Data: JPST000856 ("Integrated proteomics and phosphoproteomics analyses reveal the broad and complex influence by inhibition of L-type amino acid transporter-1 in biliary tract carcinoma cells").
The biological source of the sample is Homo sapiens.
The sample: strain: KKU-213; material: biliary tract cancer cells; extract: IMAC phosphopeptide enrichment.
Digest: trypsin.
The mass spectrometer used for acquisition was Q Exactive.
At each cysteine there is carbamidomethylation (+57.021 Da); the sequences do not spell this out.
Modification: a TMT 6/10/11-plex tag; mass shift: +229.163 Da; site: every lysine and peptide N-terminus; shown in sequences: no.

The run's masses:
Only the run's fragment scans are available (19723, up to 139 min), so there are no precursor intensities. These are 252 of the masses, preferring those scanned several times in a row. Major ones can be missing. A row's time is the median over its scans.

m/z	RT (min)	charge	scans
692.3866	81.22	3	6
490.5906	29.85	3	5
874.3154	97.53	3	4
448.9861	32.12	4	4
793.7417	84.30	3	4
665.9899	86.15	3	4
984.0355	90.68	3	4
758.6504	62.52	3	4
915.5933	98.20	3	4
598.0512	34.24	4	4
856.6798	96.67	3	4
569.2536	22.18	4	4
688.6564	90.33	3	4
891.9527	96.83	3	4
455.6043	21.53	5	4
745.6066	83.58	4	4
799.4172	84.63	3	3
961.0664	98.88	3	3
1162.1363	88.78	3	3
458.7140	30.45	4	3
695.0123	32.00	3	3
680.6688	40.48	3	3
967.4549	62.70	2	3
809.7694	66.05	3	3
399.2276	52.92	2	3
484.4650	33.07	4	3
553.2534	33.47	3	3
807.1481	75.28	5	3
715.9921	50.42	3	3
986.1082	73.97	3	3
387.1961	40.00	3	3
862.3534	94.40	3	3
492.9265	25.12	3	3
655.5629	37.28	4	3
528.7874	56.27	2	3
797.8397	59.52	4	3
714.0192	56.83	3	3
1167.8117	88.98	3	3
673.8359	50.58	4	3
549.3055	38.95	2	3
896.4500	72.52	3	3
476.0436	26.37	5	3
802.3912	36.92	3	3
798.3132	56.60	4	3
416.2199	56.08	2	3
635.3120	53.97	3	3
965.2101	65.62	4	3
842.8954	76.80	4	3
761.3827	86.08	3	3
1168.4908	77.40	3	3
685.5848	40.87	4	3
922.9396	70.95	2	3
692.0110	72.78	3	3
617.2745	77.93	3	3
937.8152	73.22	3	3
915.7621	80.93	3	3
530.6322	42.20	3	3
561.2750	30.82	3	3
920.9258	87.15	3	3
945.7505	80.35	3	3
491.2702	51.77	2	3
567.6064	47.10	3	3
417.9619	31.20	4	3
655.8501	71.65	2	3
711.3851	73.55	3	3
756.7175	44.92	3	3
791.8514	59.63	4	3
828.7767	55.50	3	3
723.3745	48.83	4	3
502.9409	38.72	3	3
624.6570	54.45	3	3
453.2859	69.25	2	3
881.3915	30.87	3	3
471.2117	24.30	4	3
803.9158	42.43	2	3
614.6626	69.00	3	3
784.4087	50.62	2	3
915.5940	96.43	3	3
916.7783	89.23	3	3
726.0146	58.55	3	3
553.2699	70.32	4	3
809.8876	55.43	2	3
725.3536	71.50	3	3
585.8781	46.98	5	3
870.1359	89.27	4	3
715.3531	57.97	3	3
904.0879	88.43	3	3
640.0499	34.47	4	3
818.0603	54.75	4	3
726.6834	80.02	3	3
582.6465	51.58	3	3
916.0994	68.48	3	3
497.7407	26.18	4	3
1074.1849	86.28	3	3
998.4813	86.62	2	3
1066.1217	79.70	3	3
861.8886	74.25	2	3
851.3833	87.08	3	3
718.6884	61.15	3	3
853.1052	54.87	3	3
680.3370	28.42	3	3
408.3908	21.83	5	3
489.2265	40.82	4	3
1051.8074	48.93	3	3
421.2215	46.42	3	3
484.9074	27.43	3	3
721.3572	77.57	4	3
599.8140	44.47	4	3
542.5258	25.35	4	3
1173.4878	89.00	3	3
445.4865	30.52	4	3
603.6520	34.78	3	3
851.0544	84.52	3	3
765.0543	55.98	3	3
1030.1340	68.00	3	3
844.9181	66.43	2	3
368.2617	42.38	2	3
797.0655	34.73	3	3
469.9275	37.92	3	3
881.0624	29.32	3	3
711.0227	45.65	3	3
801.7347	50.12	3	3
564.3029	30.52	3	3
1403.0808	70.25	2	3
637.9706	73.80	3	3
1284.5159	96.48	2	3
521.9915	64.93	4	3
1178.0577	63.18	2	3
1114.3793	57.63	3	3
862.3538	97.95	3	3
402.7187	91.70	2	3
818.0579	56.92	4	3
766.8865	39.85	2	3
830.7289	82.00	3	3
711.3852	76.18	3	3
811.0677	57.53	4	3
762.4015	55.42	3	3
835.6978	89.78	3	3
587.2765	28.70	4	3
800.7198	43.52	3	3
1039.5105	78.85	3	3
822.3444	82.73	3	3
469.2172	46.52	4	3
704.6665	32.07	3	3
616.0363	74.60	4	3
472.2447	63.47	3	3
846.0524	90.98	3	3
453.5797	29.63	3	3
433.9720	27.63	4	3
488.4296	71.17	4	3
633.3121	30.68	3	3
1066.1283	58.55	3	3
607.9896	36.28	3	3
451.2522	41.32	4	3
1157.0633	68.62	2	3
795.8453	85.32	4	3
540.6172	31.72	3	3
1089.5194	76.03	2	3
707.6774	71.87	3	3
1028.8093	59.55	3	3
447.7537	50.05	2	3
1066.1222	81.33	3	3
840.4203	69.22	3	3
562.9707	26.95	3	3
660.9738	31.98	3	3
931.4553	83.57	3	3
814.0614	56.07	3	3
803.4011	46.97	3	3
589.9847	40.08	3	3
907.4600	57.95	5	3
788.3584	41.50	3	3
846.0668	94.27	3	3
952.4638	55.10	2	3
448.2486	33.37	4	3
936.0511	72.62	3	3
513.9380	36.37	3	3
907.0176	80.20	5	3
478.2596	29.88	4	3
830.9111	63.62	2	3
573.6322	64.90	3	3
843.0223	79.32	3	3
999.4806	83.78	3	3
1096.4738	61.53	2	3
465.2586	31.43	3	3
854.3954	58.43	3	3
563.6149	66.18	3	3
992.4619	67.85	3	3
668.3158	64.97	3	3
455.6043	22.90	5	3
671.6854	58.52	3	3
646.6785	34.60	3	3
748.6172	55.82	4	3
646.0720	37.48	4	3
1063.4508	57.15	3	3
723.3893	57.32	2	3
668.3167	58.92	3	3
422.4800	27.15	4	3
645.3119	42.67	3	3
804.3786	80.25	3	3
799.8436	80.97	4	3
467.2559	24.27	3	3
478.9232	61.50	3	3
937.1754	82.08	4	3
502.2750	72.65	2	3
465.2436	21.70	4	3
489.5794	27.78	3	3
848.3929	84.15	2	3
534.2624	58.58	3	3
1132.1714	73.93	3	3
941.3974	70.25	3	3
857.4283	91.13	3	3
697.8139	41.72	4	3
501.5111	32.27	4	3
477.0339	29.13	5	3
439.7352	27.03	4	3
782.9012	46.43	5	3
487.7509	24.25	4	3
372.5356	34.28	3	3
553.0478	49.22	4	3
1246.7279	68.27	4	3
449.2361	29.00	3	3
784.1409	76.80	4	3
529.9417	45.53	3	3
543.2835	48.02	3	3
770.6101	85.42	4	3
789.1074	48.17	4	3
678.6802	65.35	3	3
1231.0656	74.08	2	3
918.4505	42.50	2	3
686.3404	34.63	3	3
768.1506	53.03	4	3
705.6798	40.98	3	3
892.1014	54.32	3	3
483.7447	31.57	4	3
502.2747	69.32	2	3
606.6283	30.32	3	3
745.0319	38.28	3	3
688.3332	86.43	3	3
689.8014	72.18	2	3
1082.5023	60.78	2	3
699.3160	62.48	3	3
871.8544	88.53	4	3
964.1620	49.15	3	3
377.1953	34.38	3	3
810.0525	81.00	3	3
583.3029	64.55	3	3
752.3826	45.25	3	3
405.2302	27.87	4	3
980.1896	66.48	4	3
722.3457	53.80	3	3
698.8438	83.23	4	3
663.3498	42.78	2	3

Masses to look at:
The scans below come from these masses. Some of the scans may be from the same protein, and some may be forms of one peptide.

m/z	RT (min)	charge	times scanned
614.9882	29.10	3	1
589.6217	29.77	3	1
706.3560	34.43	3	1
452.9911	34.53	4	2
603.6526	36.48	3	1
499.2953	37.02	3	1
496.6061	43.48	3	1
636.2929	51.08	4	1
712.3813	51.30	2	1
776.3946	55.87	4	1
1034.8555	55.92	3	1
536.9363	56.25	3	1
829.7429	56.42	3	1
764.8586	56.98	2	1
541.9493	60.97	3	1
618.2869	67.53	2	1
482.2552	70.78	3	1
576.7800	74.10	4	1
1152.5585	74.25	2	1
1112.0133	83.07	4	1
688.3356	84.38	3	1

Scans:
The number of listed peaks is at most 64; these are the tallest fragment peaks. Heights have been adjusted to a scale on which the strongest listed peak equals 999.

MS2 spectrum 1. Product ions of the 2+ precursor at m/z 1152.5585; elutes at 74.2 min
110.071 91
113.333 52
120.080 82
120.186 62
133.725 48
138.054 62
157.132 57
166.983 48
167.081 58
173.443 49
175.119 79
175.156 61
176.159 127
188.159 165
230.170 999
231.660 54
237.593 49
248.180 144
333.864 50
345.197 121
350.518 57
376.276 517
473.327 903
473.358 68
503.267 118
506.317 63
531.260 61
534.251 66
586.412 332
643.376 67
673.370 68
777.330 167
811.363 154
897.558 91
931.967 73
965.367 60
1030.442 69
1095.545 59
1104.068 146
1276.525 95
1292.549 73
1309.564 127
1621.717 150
Best match: DGEMDRNFDT[+79.9663]LDLPK
Certainty: 99%
Other contenders: none close
Protein: Splicing regulator ARVCF (ARVCF, O00192)
Identified fragments:
120.080	Imm-F
230.170	intact tag
345.197	b1
376.276	y1
473.327	y2
503.267	a3
531.260	b3
586.412	y3
777.330	b5
897.558	y6-H3PO4
1030.442	b7-NH3
1292.549	b9-NH3
1309.564	b9

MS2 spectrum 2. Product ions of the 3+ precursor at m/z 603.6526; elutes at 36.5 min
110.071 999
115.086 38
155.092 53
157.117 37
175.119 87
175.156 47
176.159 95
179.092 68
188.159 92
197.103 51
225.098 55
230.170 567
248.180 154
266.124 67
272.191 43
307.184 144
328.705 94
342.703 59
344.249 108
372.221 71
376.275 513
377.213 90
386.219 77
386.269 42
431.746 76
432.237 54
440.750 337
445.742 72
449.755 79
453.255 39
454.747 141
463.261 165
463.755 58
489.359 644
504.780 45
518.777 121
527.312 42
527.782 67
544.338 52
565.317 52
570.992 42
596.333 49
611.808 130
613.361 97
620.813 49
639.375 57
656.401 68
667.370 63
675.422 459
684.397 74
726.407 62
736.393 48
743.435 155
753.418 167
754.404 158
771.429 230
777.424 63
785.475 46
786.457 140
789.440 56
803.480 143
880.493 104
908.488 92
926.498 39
Best match: RSAS[+79.9663]ASHQADIK
Certainty: 95%
Other contenders: none close
Protein: Delta(14)-sterol reductase LBR (LBR, Q14739)
Identified fragments:
110.071	Imm-H
197.103	int. SH-CO
225.098	int. SH
230.170	intact tag
266.124	int. HQ
307.184	b4-H3PO4++
342.703	b5-H3PO4++
376.275	y1
386.219	b6-H3PO4++
386.269	b1
454.747	b7-H3PO4++
489.359	y2
518.777	b8-H3PO4++
527.312	b3-NH3
544.338	b3
570.992	parent-H3PO4+++
611.808	b10-H3PO4++
613.361	b4-H3PO4
675.422	y4
684.397	b5-H3PO4
771.429	b6-H3PO4
785.475	y5-H2O
786.457	y5-NH3
803.480	y5
908.488	b7-H3PO4

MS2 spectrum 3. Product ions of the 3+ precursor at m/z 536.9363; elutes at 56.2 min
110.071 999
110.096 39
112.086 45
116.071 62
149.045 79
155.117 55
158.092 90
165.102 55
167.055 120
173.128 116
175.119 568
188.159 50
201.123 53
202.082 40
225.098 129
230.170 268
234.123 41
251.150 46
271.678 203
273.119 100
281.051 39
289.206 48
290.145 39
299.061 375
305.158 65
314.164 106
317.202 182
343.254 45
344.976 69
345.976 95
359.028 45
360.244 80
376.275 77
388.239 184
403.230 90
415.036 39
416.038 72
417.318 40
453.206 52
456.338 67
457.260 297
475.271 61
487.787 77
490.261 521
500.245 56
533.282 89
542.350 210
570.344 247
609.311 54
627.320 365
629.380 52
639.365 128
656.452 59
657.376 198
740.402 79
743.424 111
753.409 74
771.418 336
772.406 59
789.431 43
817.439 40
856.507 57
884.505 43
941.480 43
Best match: SAS[+79.9663]LSNLHSLDR
Certainty: 60%
Other contenders: SASLS[+79.9663]NLHSLDR (40%)
Same sequence; the site is what is uncertain.
Protein: Protein chibby homolog 1 (CBY1, Q9Y3M2)
Identified fragments (top candidate):
110.071	Imm-H
112.086	Imm-R-NH3
158.092	y1-NH3
173.128	int. LS-CO
175.119	y1
201.123	int. LS
202.082	int. SN
225.098	int. HS
230.170	intact tag
251.150	int. LH
273.119	y2-NH3
289.206	a1
290.145	y2
305.158	y5-H2O++
314.164	y5++
317.202	b1
360.244	a2
388.239	b2
403.230	y3
453.206	int. HSLD
457.260	b3-H3PO4
490.261	y4
570.344	b4-H3PO4
609.311	y5-H2O
627.320	y5
657.376	b5-H3PO4
740.402	y6
771.418	b6-H3PO4
884.505	b7-H3PO4
941.480	y8

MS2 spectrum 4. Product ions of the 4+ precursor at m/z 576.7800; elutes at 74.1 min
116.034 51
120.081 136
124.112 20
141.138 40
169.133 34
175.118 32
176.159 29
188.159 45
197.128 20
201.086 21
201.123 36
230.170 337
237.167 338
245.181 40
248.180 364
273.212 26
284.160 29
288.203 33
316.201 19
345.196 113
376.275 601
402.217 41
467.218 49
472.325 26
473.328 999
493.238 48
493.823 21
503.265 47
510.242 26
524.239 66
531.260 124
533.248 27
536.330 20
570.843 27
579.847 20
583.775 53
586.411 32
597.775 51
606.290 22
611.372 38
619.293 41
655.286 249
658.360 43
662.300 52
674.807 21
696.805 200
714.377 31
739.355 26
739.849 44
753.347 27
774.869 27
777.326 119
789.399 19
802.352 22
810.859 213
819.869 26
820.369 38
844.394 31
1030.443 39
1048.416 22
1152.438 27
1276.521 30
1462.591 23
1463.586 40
The same neutral mass as scan 1, in a different charge state and at about the same time. Shared peaks include scan 1's b1, b3, b5, y1, y2 and y3.
Best match: DGEMDRNFDT[+79.9663]LDLPK
Certainty: 99%
Other contenders: none close
Protein: Splicing regulator ARVCF (ARVCF, O00192)
Identified fragments:
120.081	Imm-F
230.170	intact tag
237.167	y2++
345.196	b1
376.275	y1
402.217	b2
467.218	b6++
473.328	y2
503.265	a3
524.239	b7++
531.260	b3
533.248	int. DRNF
586.411	y3
597.775	b8++
655.286	b9++
662.300	b4
696.805	b10-H3PO4++
753.347	b11-H3PO4++
777.326	b5
810.859	b12-H3PO4++
1030.443	b7-NH3

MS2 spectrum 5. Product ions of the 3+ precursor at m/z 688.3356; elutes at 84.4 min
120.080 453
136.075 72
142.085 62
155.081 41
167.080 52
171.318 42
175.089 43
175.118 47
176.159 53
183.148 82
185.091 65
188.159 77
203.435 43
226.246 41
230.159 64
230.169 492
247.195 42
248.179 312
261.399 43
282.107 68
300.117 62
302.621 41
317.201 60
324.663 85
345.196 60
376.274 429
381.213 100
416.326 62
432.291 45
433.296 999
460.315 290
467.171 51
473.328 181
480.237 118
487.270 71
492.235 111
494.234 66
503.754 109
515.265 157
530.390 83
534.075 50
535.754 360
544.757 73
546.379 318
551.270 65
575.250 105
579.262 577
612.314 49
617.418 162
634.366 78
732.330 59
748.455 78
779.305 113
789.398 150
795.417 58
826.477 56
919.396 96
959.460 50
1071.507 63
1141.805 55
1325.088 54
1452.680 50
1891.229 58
Best match: DM[+15.9949]SPLS[+79.9663]ETEMALGK
Certainty: 90%
Other contenders: DM[+15.9949]SPLSET[+79.9663]EMALGK (5%)
Same sequence; the site is what is uncertain.
Protein: Microtubule-associated protein 4 (MAP4, P27816)
Identified fragments (top candidate):
230.169	intact tag
317.201	a1
345.196	b1
376.274	y1
433.296	y2
492.235	b2
515.265	b3-CH4SO
546.379	y3
551.270	a3
579.262	b3
612.314	b4-CH4SO
617.418	y4
748.455	y5
789.398	b5

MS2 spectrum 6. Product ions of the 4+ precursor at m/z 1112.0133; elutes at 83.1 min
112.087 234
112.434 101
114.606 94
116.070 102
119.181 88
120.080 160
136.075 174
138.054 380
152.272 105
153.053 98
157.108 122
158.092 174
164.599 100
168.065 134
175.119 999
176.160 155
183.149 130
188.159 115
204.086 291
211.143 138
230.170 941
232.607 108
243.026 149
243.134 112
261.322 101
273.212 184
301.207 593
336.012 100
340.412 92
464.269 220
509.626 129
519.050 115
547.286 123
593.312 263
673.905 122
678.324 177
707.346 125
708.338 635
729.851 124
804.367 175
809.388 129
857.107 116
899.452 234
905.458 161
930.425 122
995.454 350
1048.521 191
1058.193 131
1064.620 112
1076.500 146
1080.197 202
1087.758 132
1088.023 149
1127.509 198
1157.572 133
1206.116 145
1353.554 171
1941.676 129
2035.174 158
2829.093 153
Best match: AYEDTADDGGELADERPAFPMVTAPLAQPERGS[+79.9663]MGSLDR
Certainty: 85%
Other contenders: AYEDTADDGGELADERPAFPMVT[+79.9663]APLAQPERGSMGSLDR (5%)
Same sequence; the site is what is uncertain.
Protein: Splicing regulator ARVCF (ARVCF, O00192)
Identified fragments (top candidate):
112.087	Imm-R-NH3
120.080	Imm-F
136.075	Imm-Y
157.108	y1-H2O
158.092	y1-NH3
175.119	y1
230.170	intact tag
273.212	a1
301.207	b1
464.269	b2
547.286	y5
593.312	b3
678.324	y6
708.338	b4
809.388	b5
995.454	b7
1353.554	b11

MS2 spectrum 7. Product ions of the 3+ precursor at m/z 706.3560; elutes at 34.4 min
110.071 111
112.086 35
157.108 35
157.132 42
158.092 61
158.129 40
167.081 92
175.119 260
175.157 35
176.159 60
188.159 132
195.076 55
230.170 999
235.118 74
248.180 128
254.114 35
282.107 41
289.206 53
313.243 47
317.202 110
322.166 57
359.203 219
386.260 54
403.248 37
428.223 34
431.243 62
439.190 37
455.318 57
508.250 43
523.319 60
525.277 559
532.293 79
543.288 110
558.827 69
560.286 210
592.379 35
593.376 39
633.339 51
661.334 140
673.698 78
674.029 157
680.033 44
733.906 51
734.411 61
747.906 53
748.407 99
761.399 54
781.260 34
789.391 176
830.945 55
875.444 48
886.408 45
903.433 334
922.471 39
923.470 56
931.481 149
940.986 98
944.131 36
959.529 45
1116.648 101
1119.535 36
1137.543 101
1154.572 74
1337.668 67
Best match: SNETQNPHKPS[+79.9663]PSR
Certainty: 99%
Other contenders: none close
Protein: DNA-directed primase/polymerase protein (PRIMPOL, Q96LW4)
Identified fragments:
110.071	Imm-H
112.086	Imm-R-NH3
157.108	y1-H2O
158.092	y1-NH3
175.119	y1
230.170	intact tag
235.118	int. PH
289.206	a1
317.202	b1
359.203	y3
403.248	a2
428.223	y4-H3PO4
431.243	b2
455.318	int. KP
525.277	y5-H3PO4
532.293	a3
558.827	y8-H3PO4++
560.286	b3
592.379	int. PHK
633.339	a4
661.334	b4
673.698	parent-H3PO4+++
674.029	parent-H3PO4+++ M+1
747.906	b9++
761.399	a5
789.391	b5
830.945	b11-H3PO4++
875.444	a6
886.408	b6-NH3
903.433	b6
1116.648	y8-H3PO4
1119.535	b8-H2O
1137.543	b8

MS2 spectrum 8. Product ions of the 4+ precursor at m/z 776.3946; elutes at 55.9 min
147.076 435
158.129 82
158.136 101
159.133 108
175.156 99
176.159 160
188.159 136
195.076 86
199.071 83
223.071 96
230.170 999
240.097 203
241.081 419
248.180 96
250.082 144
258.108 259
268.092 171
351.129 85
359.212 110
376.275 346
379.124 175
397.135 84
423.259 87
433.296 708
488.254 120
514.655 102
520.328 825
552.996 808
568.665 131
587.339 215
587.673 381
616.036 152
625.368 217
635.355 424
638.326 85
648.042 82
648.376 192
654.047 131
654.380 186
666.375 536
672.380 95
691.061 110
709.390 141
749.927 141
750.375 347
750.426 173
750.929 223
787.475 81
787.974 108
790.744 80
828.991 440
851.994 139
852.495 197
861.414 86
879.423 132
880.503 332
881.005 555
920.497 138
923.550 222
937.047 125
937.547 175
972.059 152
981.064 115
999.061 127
Best match: EEKPKIEDVGS[+79.9663]DEEDDSGK
Certainty: 99%
Other contenders: none close
Protein: Heat shock protein HSP 90-beta (HSP90AB1, P08238) (or a close relative)
Identified fragments:
230.170	intact tag
359.212	b1
376.275	y1
423.259	b3++
433.296	y2
488.254	b2
514.655	b7+++
520.328	y3
552.996	b8+++
635.355	y4
750.375	y5
828.991	b8++
861.414	y6-H2O
879.423	y6
999.061	b12-H3PO4++

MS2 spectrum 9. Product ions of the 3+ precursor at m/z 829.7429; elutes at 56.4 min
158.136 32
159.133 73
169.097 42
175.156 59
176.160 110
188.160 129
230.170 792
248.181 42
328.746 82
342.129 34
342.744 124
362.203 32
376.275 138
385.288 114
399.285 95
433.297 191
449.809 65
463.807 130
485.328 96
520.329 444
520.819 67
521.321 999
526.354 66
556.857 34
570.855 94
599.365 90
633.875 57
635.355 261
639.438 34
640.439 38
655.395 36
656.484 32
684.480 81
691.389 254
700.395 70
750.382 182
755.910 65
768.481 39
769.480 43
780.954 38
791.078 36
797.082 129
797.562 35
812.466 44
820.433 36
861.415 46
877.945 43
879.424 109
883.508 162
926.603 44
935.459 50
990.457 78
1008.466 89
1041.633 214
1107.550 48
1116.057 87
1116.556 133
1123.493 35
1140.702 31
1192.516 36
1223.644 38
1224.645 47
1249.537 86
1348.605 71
Compared with scan 8, this peptide measures about 615.34 Da lighter. The peaks in common include scan 8's y1, y2, y3, y4, y5 and y6. Moved by the same mass, divided by the ion's charge: scan 8's b8++ to 521.321 (b5++ here).
Best match: PKIEDVGS[+79.9663]DEEDDSGK
Certainty: 99%
Other contenders: none close
Protein: Heat shock protein HSP 90-beta (HSP90AB1, P08238) (or a close relative)
Identified fragments:
230.170	intact tag
342.744	b2++
376.275	y1
399.285	b3++
433.297	y2
463.807	b4++
520.329	y3
521.321	b5++
570.855	b6++
599.365	b7++
633.875	b8-H3PO4++
635.355	y4
656.484	a2
684.480	b2
691.389	b9-H3PO4++
750.382	y5
755.910	b10-H3PO4++
797.082	parent-H3PO4+++
797.562	b3
820.433	b11-H3PO4++
861.415	y6-H2O
877.945	b12-H3PO4++
879.424	y6
926.603	b4
935.459	b13-H3PO4++
990.457	y7-H2O
1008.466	y7
1041.633	b5
1123.493	y8
1140.702	b6
1192.516	y9-H3PO4
1249.537	y10-H3PO4
1348.605	y11-H3PO4

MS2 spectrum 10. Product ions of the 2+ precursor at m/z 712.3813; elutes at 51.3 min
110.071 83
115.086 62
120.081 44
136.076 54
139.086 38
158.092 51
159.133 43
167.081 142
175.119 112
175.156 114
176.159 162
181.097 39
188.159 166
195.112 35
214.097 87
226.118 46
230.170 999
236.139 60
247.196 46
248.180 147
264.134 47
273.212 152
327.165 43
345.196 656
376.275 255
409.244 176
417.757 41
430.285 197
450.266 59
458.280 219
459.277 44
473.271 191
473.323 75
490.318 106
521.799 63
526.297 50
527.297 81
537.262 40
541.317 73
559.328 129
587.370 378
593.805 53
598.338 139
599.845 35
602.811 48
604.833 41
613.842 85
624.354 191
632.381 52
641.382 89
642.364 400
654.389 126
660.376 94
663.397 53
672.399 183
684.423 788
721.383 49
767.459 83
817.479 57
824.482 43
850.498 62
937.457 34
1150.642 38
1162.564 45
Best match: DITT[+79.9663]PPNK
Certainty: 99%
Other contenders: none close
Protein: Microtubule-associated protein 4 (MAP4, P27816)
Identified fragments:
230.170	intact tag
345.196	b1
376.275	y1
430.285	a2
458.280	b2
490.318	y2
541.317	b3-H2O
559.328	b3
587.370	y3
642.364	b4-H3PO4
663.397	parent-H3PO4++
684.423	y4
767.459	y5-H3PO4

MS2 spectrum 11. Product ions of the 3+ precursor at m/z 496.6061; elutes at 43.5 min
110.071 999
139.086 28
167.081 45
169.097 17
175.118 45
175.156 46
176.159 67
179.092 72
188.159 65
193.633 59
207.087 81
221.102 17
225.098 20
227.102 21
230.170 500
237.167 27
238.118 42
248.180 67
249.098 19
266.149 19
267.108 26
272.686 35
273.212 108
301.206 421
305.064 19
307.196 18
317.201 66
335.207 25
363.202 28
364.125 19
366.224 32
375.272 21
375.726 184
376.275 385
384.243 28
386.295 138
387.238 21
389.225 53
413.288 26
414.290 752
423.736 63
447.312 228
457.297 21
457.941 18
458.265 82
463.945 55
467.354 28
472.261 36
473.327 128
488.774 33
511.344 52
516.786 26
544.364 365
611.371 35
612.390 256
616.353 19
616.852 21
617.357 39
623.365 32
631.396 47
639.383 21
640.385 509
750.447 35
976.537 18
Best match: ALPEHS[+79.9663]PAK
Certainty: 99%
Other contenders: none close
Protein: MAPK-interacting and spindle-stabilizing protein-like (MAPK1IP1L, Q8NDC0)
Identified fragments:
110.071	Imm-H
169.097	int. PA
227.102	int. PE
230.170	intact tag
249.098	int. EH-H2O
267.108	int. EH
272.686	y3++
273.212	a1
301.206	b1
305.064	int. HS[+79.9663]
307.196	y4-H3PO4++
375.726	y5-H3PO4++
376.275	y1
386.295	a2
389.225	b5++
414.290	b2
423.736	b6-H3PO4++
447.312	y2
463.945	parent-H3PO4+++
472.261	b7-H3PO4++
488.774	y7-H3PO4++
511.344	b3
544.364	y3
612.390	a4
640.385	b4
750.447	y5-H3PO4
976.537	y7-H3PO4

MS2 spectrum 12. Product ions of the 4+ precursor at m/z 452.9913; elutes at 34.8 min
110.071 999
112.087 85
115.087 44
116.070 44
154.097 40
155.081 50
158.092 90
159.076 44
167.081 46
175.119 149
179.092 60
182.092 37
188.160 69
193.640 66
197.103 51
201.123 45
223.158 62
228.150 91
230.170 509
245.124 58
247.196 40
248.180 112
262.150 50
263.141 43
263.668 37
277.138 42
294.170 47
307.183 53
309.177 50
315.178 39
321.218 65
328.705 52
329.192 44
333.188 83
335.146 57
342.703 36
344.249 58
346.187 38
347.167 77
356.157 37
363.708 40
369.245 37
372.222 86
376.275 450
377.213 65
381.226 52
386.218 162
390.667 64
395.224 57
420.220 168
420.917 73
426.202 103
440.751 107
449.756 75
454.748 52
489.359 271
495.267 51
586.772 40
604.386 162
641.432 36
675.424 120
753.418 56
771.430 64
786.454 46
The same neutral mass as scan 2, in a different charge state, but 2 min earlier. A modification may sit on another residue here, which would move the fragments between the two sites. The peaks in common include scan 2's y1, y2 and y4.
Best match: RS[+79.9663]ASASHQADIK
Certainty: 95%
Other contenders: none close
Protein: Delta(14)-sterol reductase LBR (LBR, Q14739)
Identified fragments:
110.071	Imm-H
112.087	Imm-R-NH3
159.076	int. AS
193.640	b1++
228.150	b2-H3PO4++
230.170	intact tag
263.668	b3-H3PO4++
277.138	b2++
307.183	b4-H3PO4++
342.703	b5-H3PO4++
347.167	b4-H2O++
376.275	y1
386.218	b6-H3PO4++
426.202	b6-H2O++
454.748	b7-H3PO4++
489.359	y2
604.386	y3
675.424	y4
771.430	b6-H3PO4
786.454	y5-NH3

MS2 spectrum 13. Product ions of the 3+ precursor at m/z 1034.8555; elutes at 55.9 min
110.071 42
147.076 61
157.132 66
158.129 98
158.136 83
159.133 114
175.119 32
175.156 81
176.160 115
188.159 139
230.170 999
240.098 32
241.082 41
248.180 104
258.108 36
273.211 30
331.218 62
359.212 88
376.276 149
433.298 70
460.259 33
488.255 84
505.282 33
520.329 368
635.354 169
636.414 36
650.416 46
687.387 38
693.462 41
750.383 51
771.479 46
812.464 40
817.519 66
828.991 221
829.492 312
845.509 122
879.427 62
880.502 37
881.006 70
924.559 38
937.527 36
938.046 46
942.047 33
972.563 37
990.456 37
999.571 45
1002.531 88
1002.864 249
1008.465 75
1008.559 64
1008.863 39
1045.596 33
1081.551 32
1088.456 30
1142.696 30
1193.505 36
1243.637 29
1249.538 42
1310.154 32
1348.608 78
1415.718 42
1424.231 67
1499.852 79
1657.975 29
The same neutral mass as scan 8, in a different charge state and at about the same time. Shared peaks include that scan's b2, b8++, y1, y2, y3, y4, y5 and y6.
Best match: EEKPKIEDVGS[+79.9663]DEEDDSGK
Certainty: 99%
Other contenders: none close
Protein: Heat shock protein HSP 90-beta (HSP90AB1, P08238) (or a close relative)
Identified fragments:
230.170	intact tag
331.218	a1
359.212	b1
376.276	y1
433.298	y2
460.259	a2
488.255	b2
520.329	y3
635.354	y4
650.416	b5++
750.383	y5
771.479	b7++
817.519	a3
828.991	b8++
829.492	b8++ M+1
845.509	b3
879.427	y6
924.559	b4-H2O
990.456	y7-H2O
1008.465	y7
1249.538	y10-H3PO4
1348.608	y11-H3PO4

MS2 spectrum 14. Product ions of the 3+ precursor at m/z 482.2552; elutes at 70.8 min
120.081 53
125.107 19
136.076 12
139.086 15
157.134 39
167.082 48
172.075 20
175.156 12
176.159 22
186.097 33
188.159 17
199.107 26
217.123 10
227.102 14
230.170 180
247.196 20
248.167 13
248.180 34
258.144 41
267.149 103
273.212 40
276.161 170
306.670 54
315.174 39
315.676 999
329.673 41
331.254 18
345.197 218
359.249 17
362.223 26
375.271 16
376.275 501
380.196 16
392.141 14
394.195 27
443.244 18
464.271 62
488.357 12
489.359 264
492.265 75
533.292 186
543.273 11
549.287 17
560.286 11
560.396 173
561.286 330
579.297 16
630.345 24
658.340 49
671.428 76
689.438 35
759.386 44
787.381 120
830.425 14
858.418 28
Best match: DFS[+79.9663]PEALK
Certainty: 99%
Other contenders: none close
Protein: Eukaryotic translation initiation factor 3 subunit H (EIF3H, O15372)
Identified fragments:
120.081	Imm-F
199.107	int. PE-CO
227.102	int. PE
230.170	intact tag
345.197	b1
359.249	y1-NH3
376.275	y1
464.271	a2
489.359	y2
492.265	b2
560.396	y3
561.286	b3-H3PO4
658.340	b4-H3PO4
671.428	y4-H2O
689.438	y4
787.381	b5-H3PO4
858.418	b6-H3PO4

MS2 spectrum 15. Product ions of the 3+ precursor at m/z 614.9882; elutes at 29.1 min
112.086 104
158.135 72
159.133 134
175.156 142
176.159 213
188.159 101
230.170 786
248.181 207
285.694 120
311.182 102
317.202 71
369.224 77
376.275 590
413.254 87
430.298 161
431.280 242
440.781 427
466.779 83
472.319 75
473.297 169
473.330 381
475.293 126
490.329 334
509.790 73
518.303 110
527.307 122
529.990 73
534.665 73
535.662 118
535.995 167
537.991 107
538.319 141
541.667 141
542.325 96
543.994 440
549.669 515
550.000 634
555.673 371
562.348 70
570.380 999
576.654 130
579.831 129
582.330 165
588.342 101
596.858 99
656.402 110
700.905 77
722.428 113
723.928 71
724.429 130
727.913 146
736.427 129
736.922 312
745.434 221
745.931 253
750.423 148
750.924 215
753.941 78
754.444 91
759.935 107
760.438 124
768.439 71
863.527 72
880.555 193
Best match: SRS[+79.9663]RS[+79.9663]PGRPPK
Certainty: 85%
Other contenders: S[+79.9663]RSRS[+79.9663]PGRPPK (15%)
Same sequence; the site is what is uncertain.
Protein: Delta(14)-sterol reductase LBR (LBR, Q14739)
Identified fragments (top candidate):
112.086	Imm-R-NH3
230.170	intact tag
285.694	y3++
311.182	int. PGR
317.202	b1
376.275	y1
440.781	y6++
473.297	b2
473.330	y2
475.293	y7-H3PO4++
542.325	b3-H3PO4
570.380	y3
582.330	parent-H3PO4+++
863.527	y6-NH3
880.555	y6

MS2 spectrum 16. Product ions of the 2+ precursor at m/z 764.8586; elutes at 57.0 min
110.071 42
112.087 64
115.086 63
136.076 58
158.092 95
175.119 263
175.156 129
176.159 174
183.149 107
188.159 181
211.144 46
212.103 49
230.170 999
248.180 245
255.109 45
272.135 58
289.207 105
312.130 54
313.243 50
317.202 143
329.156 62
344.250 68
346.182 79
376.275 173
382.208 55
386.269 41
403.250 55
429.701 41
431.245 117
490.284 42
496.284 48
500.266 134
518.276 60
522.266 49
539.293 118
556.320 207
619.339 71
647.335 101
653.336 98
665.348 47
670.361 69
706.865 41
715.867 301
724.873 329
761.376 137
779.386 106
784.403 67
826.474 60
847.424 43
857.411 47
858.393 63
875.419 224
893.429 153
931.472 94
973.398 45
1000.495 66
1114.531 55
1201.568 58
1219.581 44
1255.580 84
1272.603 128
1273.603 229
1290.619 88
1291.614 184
Best match: SNS[+79.9663]FNNPLGNR
Certainty: 99%
Other contenders: none close
Protein: Serine/threonine-protein kinase LATS1 (LATS1, O95835)
Identified fragments:
112.087	Imm-R-NH3
158.092	y1-NH3
175.119	y1
230.170	intact tag
272.135	y2-NH3
289.207	a1
317.202	b1
329.156	y3-NH3
346.182	y3
382.208	int. NPLG
403.250	a2
431.245	b2
500.266	b3-H3PO4
539.293	y5-NH3
556.320	y5
647.335	b4-H3PO4
653.336	y6-NH3
670.361	y6
715.867	parent-H3PO4++
761.376	b5-H3PO4
784.403	y7
875.419	b6-H3PO4
931.472	y8
973.398	b6
1000.495	y9-H3PO4
1114.531	y10-H3PO4

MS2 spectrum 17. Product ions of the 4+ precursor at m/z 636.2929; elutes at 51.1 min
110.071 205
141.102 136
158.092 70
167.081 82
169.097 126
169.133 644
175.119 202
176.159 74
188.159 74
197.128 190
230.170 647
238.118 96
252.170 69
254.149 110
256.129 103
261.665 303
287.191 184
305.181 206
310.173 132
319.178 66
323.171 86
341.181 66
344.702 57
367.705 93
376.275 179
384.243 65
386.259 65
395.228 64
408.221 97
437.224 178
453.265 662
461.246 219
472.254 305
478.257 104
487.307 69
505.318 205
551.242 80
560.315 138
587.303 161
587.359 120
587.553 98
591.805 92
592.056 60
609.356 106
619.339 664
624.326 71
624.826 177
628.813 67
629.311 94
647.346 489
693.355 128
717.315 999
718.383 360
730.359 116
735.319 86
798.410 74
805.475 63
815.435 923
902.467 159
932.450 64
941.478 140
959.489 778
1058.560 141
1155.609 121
Best match: WGREDKS[+79.9663]DQS[+79.9663]DDEK
Certainty: 90%
Other contenders: none close
Protein: RNA polymerase-associated protein LEO1 (LEO1, Q8WVC0)
Identified fragments:
230.170	intact tag
376.275	y1
437.224	b5++
487.307	y2-H2O
505.318	y2
932.450	y6-H3PO4

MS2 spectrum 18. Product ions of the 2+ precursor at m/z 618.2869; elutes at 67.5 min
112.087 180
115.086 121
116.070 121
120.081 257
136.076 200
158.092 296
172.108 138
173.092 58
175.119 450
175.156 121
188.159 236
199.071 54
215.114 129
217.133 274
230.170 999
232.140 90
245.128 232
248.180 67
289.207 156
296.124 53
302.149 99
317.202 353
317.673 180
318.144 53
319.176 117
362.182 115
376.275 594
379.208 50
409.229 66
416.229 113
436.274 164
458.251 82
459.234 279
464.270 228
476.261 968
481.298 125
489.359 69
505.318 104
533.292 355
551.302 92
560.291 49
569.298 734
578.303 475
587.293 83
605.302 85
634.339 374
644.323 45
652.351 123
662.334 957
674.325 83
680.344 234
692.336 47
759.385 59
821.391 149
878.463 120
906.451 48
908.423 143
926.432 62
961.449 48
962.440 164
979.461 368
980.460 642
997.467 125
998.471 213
Best match: SFS[+79.9663]EPFGR
Certainty: 99%
Other contenders: none close
Protein: Myeloid leukemia factor 1 (MLF1, P58340)
Identified fragments:
112.087	Imm-R-NH3
120.081	Imm-F
158.092	y1-NH3
175.119	y1
215.114	y2-NH3
217.133	int. PF-CO
230.170	intact tag
232.140	y2
245.128	int. PF
289.207	a1
302.149	int. PFG
317.202	b1
362.182	y3-NH3
379.208	y3
436.274	a2
458.251	y4-H2O
459.234	y4-NH3
464.270	b2
476.261	y4
533.292	b3-H3PO4
569.298	parent-H3PO4++
587.293	y5-H2O
605.302	y5
662.334	b4-H3PO4
674.325	y6-H3PO4
759.385	b5-H3PO4
821.391	y7-H3PO4
906.451	b6-H3PO4

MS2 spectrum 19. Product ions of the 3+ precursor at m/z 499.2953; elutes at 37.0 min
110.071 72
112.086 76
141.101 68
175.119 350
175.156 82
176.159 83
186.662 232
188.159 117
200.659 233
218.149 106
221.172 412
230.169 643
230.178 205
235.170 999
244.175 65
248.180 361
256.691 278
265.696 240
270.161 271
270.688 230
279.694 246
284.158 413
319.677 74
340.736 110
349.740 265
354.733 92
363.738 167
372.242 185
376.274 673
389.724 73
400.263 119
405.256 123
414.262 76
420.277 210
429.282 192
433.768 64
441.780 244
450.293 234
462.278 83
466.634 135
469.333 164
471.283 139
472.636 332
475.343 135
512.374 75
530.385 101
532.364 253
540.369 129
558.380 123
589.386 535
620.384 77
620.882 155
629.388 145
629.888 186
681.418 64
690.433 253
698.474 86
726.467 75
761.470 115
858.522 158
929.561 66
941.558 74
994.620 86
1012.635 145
Best match: FVLCGTNVK
Certainty: 90%
Other contenders: none close
Protein: Signal transducer and activator of transcription 4 (STAT4, Q14765)
Identified fragments:
230.169	intact tag
376.274	y1
475.343	y2
589.386	b3
690.433	y4

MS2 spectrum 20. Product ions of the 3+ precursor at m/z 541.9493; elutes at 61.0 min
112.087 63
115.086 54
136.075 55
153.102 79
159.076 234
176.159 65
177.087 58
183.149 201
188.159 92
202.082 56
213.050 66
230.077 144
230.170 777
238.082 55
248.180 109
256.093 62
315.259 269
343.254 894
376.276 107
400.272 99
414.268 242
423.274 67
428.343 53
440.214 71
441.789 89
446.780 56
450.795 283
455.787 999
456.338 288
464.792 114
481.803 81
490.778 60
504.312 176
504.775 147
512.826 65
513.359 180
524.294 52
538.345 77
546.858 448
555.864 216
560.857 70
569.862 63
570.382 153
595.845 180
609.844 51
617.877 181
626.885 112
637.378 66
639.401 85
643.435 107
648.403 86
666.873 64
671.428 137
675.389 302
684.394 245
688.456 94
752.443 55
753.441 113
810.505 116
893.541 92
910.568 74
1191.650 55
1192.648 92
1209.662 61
Best match: LLGGTRT[+79.9663]PINDAS
Certainty: 99%
Other contenders: none close
Protein: Solute carrier family 35 member F6 (SLC35F6, Q8N357)
Identified fragments:
112.087	Imm-R-NH3
159.076	y2-H2O
177.087	y2
202.082	int. ND-CO
230.077	int. ND
230.170	intact tag
315.259	a1
343.254	b1
414.268	b6++
428.343	a2
440.214	int. PIND
455.787	b7-H3PO4++
456.338	b2
504.312	b8-H3PO4++
504.775	b7++
513.359	b3
560.857	b9-H3PO4++
570.382	b4
609.844	b9++
617.877	b10-H3PO4++
643.435	a5
671.428	b5
675.389	b11-H3PO4++
810.505	b6-NH3
910.568	b7-H3PO4

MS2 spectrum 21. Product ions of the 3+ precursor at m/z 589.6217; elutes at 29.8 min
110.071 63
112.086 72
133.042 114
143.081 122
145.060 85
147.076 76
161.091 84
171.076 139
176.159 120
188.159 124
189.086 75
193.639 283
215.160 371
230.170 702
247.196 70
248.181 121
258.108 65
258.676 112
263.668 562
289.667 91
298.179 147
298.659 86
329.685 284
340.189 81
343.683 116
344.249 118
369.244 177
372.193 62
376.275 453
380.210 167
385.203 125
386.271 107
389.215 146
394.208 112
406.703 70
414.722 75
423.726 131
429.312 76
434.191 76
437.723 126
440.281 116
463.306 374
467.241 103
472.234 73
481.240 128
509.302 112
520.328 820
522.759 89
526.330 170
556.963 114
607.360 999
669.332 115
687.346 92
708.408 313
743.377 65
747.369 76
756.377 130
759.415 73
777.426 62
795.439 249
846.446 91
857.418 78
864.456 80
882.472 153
Best match: RAS[+79.9663]CTSSTSGSK
Certainty: 99%
Other contenders: none close
Protein: Glycogen [starch] synthase, muscle (GYS1, P13807)
Identified fragments:
112.086	Imm-R-NH3
133.042	Imm-C(cam)
145.060	int. SG
161.091	int. TS-CO
171.076	int. TS-H2O
189.086	int. TS
193.639	b1++
230.170	intact tag
263.668	b3-H3PO4++
343.683	b4-H3PO4++
376.275	y1
386.271	b1
389.215	y6-H2O++
394.208	b5-H3PO4++
429.312	a2
434.191	b5-H2O++
437.723	b6-H3PO4++
440.281	b2-NH3
463.306	y2
481.240	b7-H3PO4++
520.328	y3
526.330	b3-H3PO4
556.963	parent-H3PO4+++
607.360	y4
708.408	y5
777.426	y6-H2O
795.439	y6
864.456	y7-H2O
882.472	y7

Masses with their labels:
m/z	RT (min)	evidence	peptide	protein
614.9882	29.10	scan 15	SRS[+79.9663]RS[+79.9663]PGRPPK (site uncertain)	LBR
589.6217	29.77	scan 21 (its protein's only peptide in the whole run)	RAS[+79.9663]CTSSTSGSK	GYS1 (rests on one peptide)
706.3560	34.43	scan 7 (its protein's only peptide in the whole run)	SNETQNPHKPS[+79.9663]PSR	PRIMPOL (rests on one peptide)
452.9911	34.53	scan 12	RS[+79.9663]ASASHQADIK	LBR
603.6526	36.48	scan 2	RSAS[+79.9663]ASHQADIK	LBR
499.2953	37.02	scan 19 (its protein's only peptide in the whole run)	FVLCGTNVK	STAT4 (rests on one peptide)
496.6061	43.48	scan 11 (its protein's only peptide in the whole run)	ALPEHS[+79.9663]PAK	MAPK1IP1L (rests on one peptide)
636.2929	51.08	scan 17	WGREDKS[+79.9663]DQS[+79.9663]DDEK	LEO1
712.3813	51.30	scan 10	DITT[+79.9663]PPNK	MAP4
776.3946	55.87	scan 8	EEKPKIEDVGS[+79.9663]DEEDDSGK	HSP90AB1 (or a close relative)
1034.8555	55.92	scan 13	EEKPKIEDVGS[+79.9663]DEEDDSGK	HSP90AB1 (or a close relative)
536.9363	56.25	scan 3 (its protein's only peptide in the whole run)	SAS[+79.9663]LSNLHSLDR (site uncertain)	CBY1 (rests on one peptide)
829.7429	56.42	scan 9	PKIEDVGS[+79.9663]DEEDDSGK	HSP90AB1 (or a close relative)
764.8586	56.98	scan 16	SNS[+79.9663]FNNPLGNR	LATS1
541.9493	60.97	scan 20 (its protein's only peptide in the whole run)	LLGGTRT[+79.9663]PINDAS	SLC35F6 (rests on one peptide)
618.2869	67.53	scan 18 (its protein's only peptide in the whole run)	SFS[+79.9663]EPFGR	MLF1 (rests on one peptide)
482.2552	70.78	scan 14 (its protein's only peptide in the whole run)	DFS[+79.9663]PEALK	EIF3H (rests on one peptide)
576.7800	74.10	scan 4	DGEMDRNFDT[+79.9663]LDLPK	ARVCF
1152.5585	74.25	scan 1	DGEMDRNFDT[+79.9663]LDLPK	ARVCF
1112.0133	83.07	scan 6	AYEDTADDGGELADERPAFPMVTAPLAQPERGS[+79.9663]MGSLDR (site uncertain)	ARVCF
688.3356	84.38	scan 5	DM[+15.9949]SPLS[+79.9663]ETEMALGK (site uncertain)	MAP4

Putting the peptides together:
- Scans 1, 4 and 6: 2 peptides of Splicing regulator ARVCF (ARVCF, O00192). These scans cover residues 300-338 and 633-647 of its 962 residues.
- Scans 2, 12 and 15: 2 peptides of Delta(14)-sterol reductase LBR (LBR, Q14739). These scans cover residues 82-92 and 96-107 of its 615 residues.
- Scans 5 and 10: 2 peptides of Microtubule-associated protein 4 (MAP4, P27816). These scans cover residues 505-518 and 684-691 of its 1152 residues.
- Scans 8, 9 and 13: 2 peptides of Heat shock protein HSP 90-beta (HSP90AB1, P08238). These scans cover residues 245-263 of its 724 residues. Each could also come from a close relative.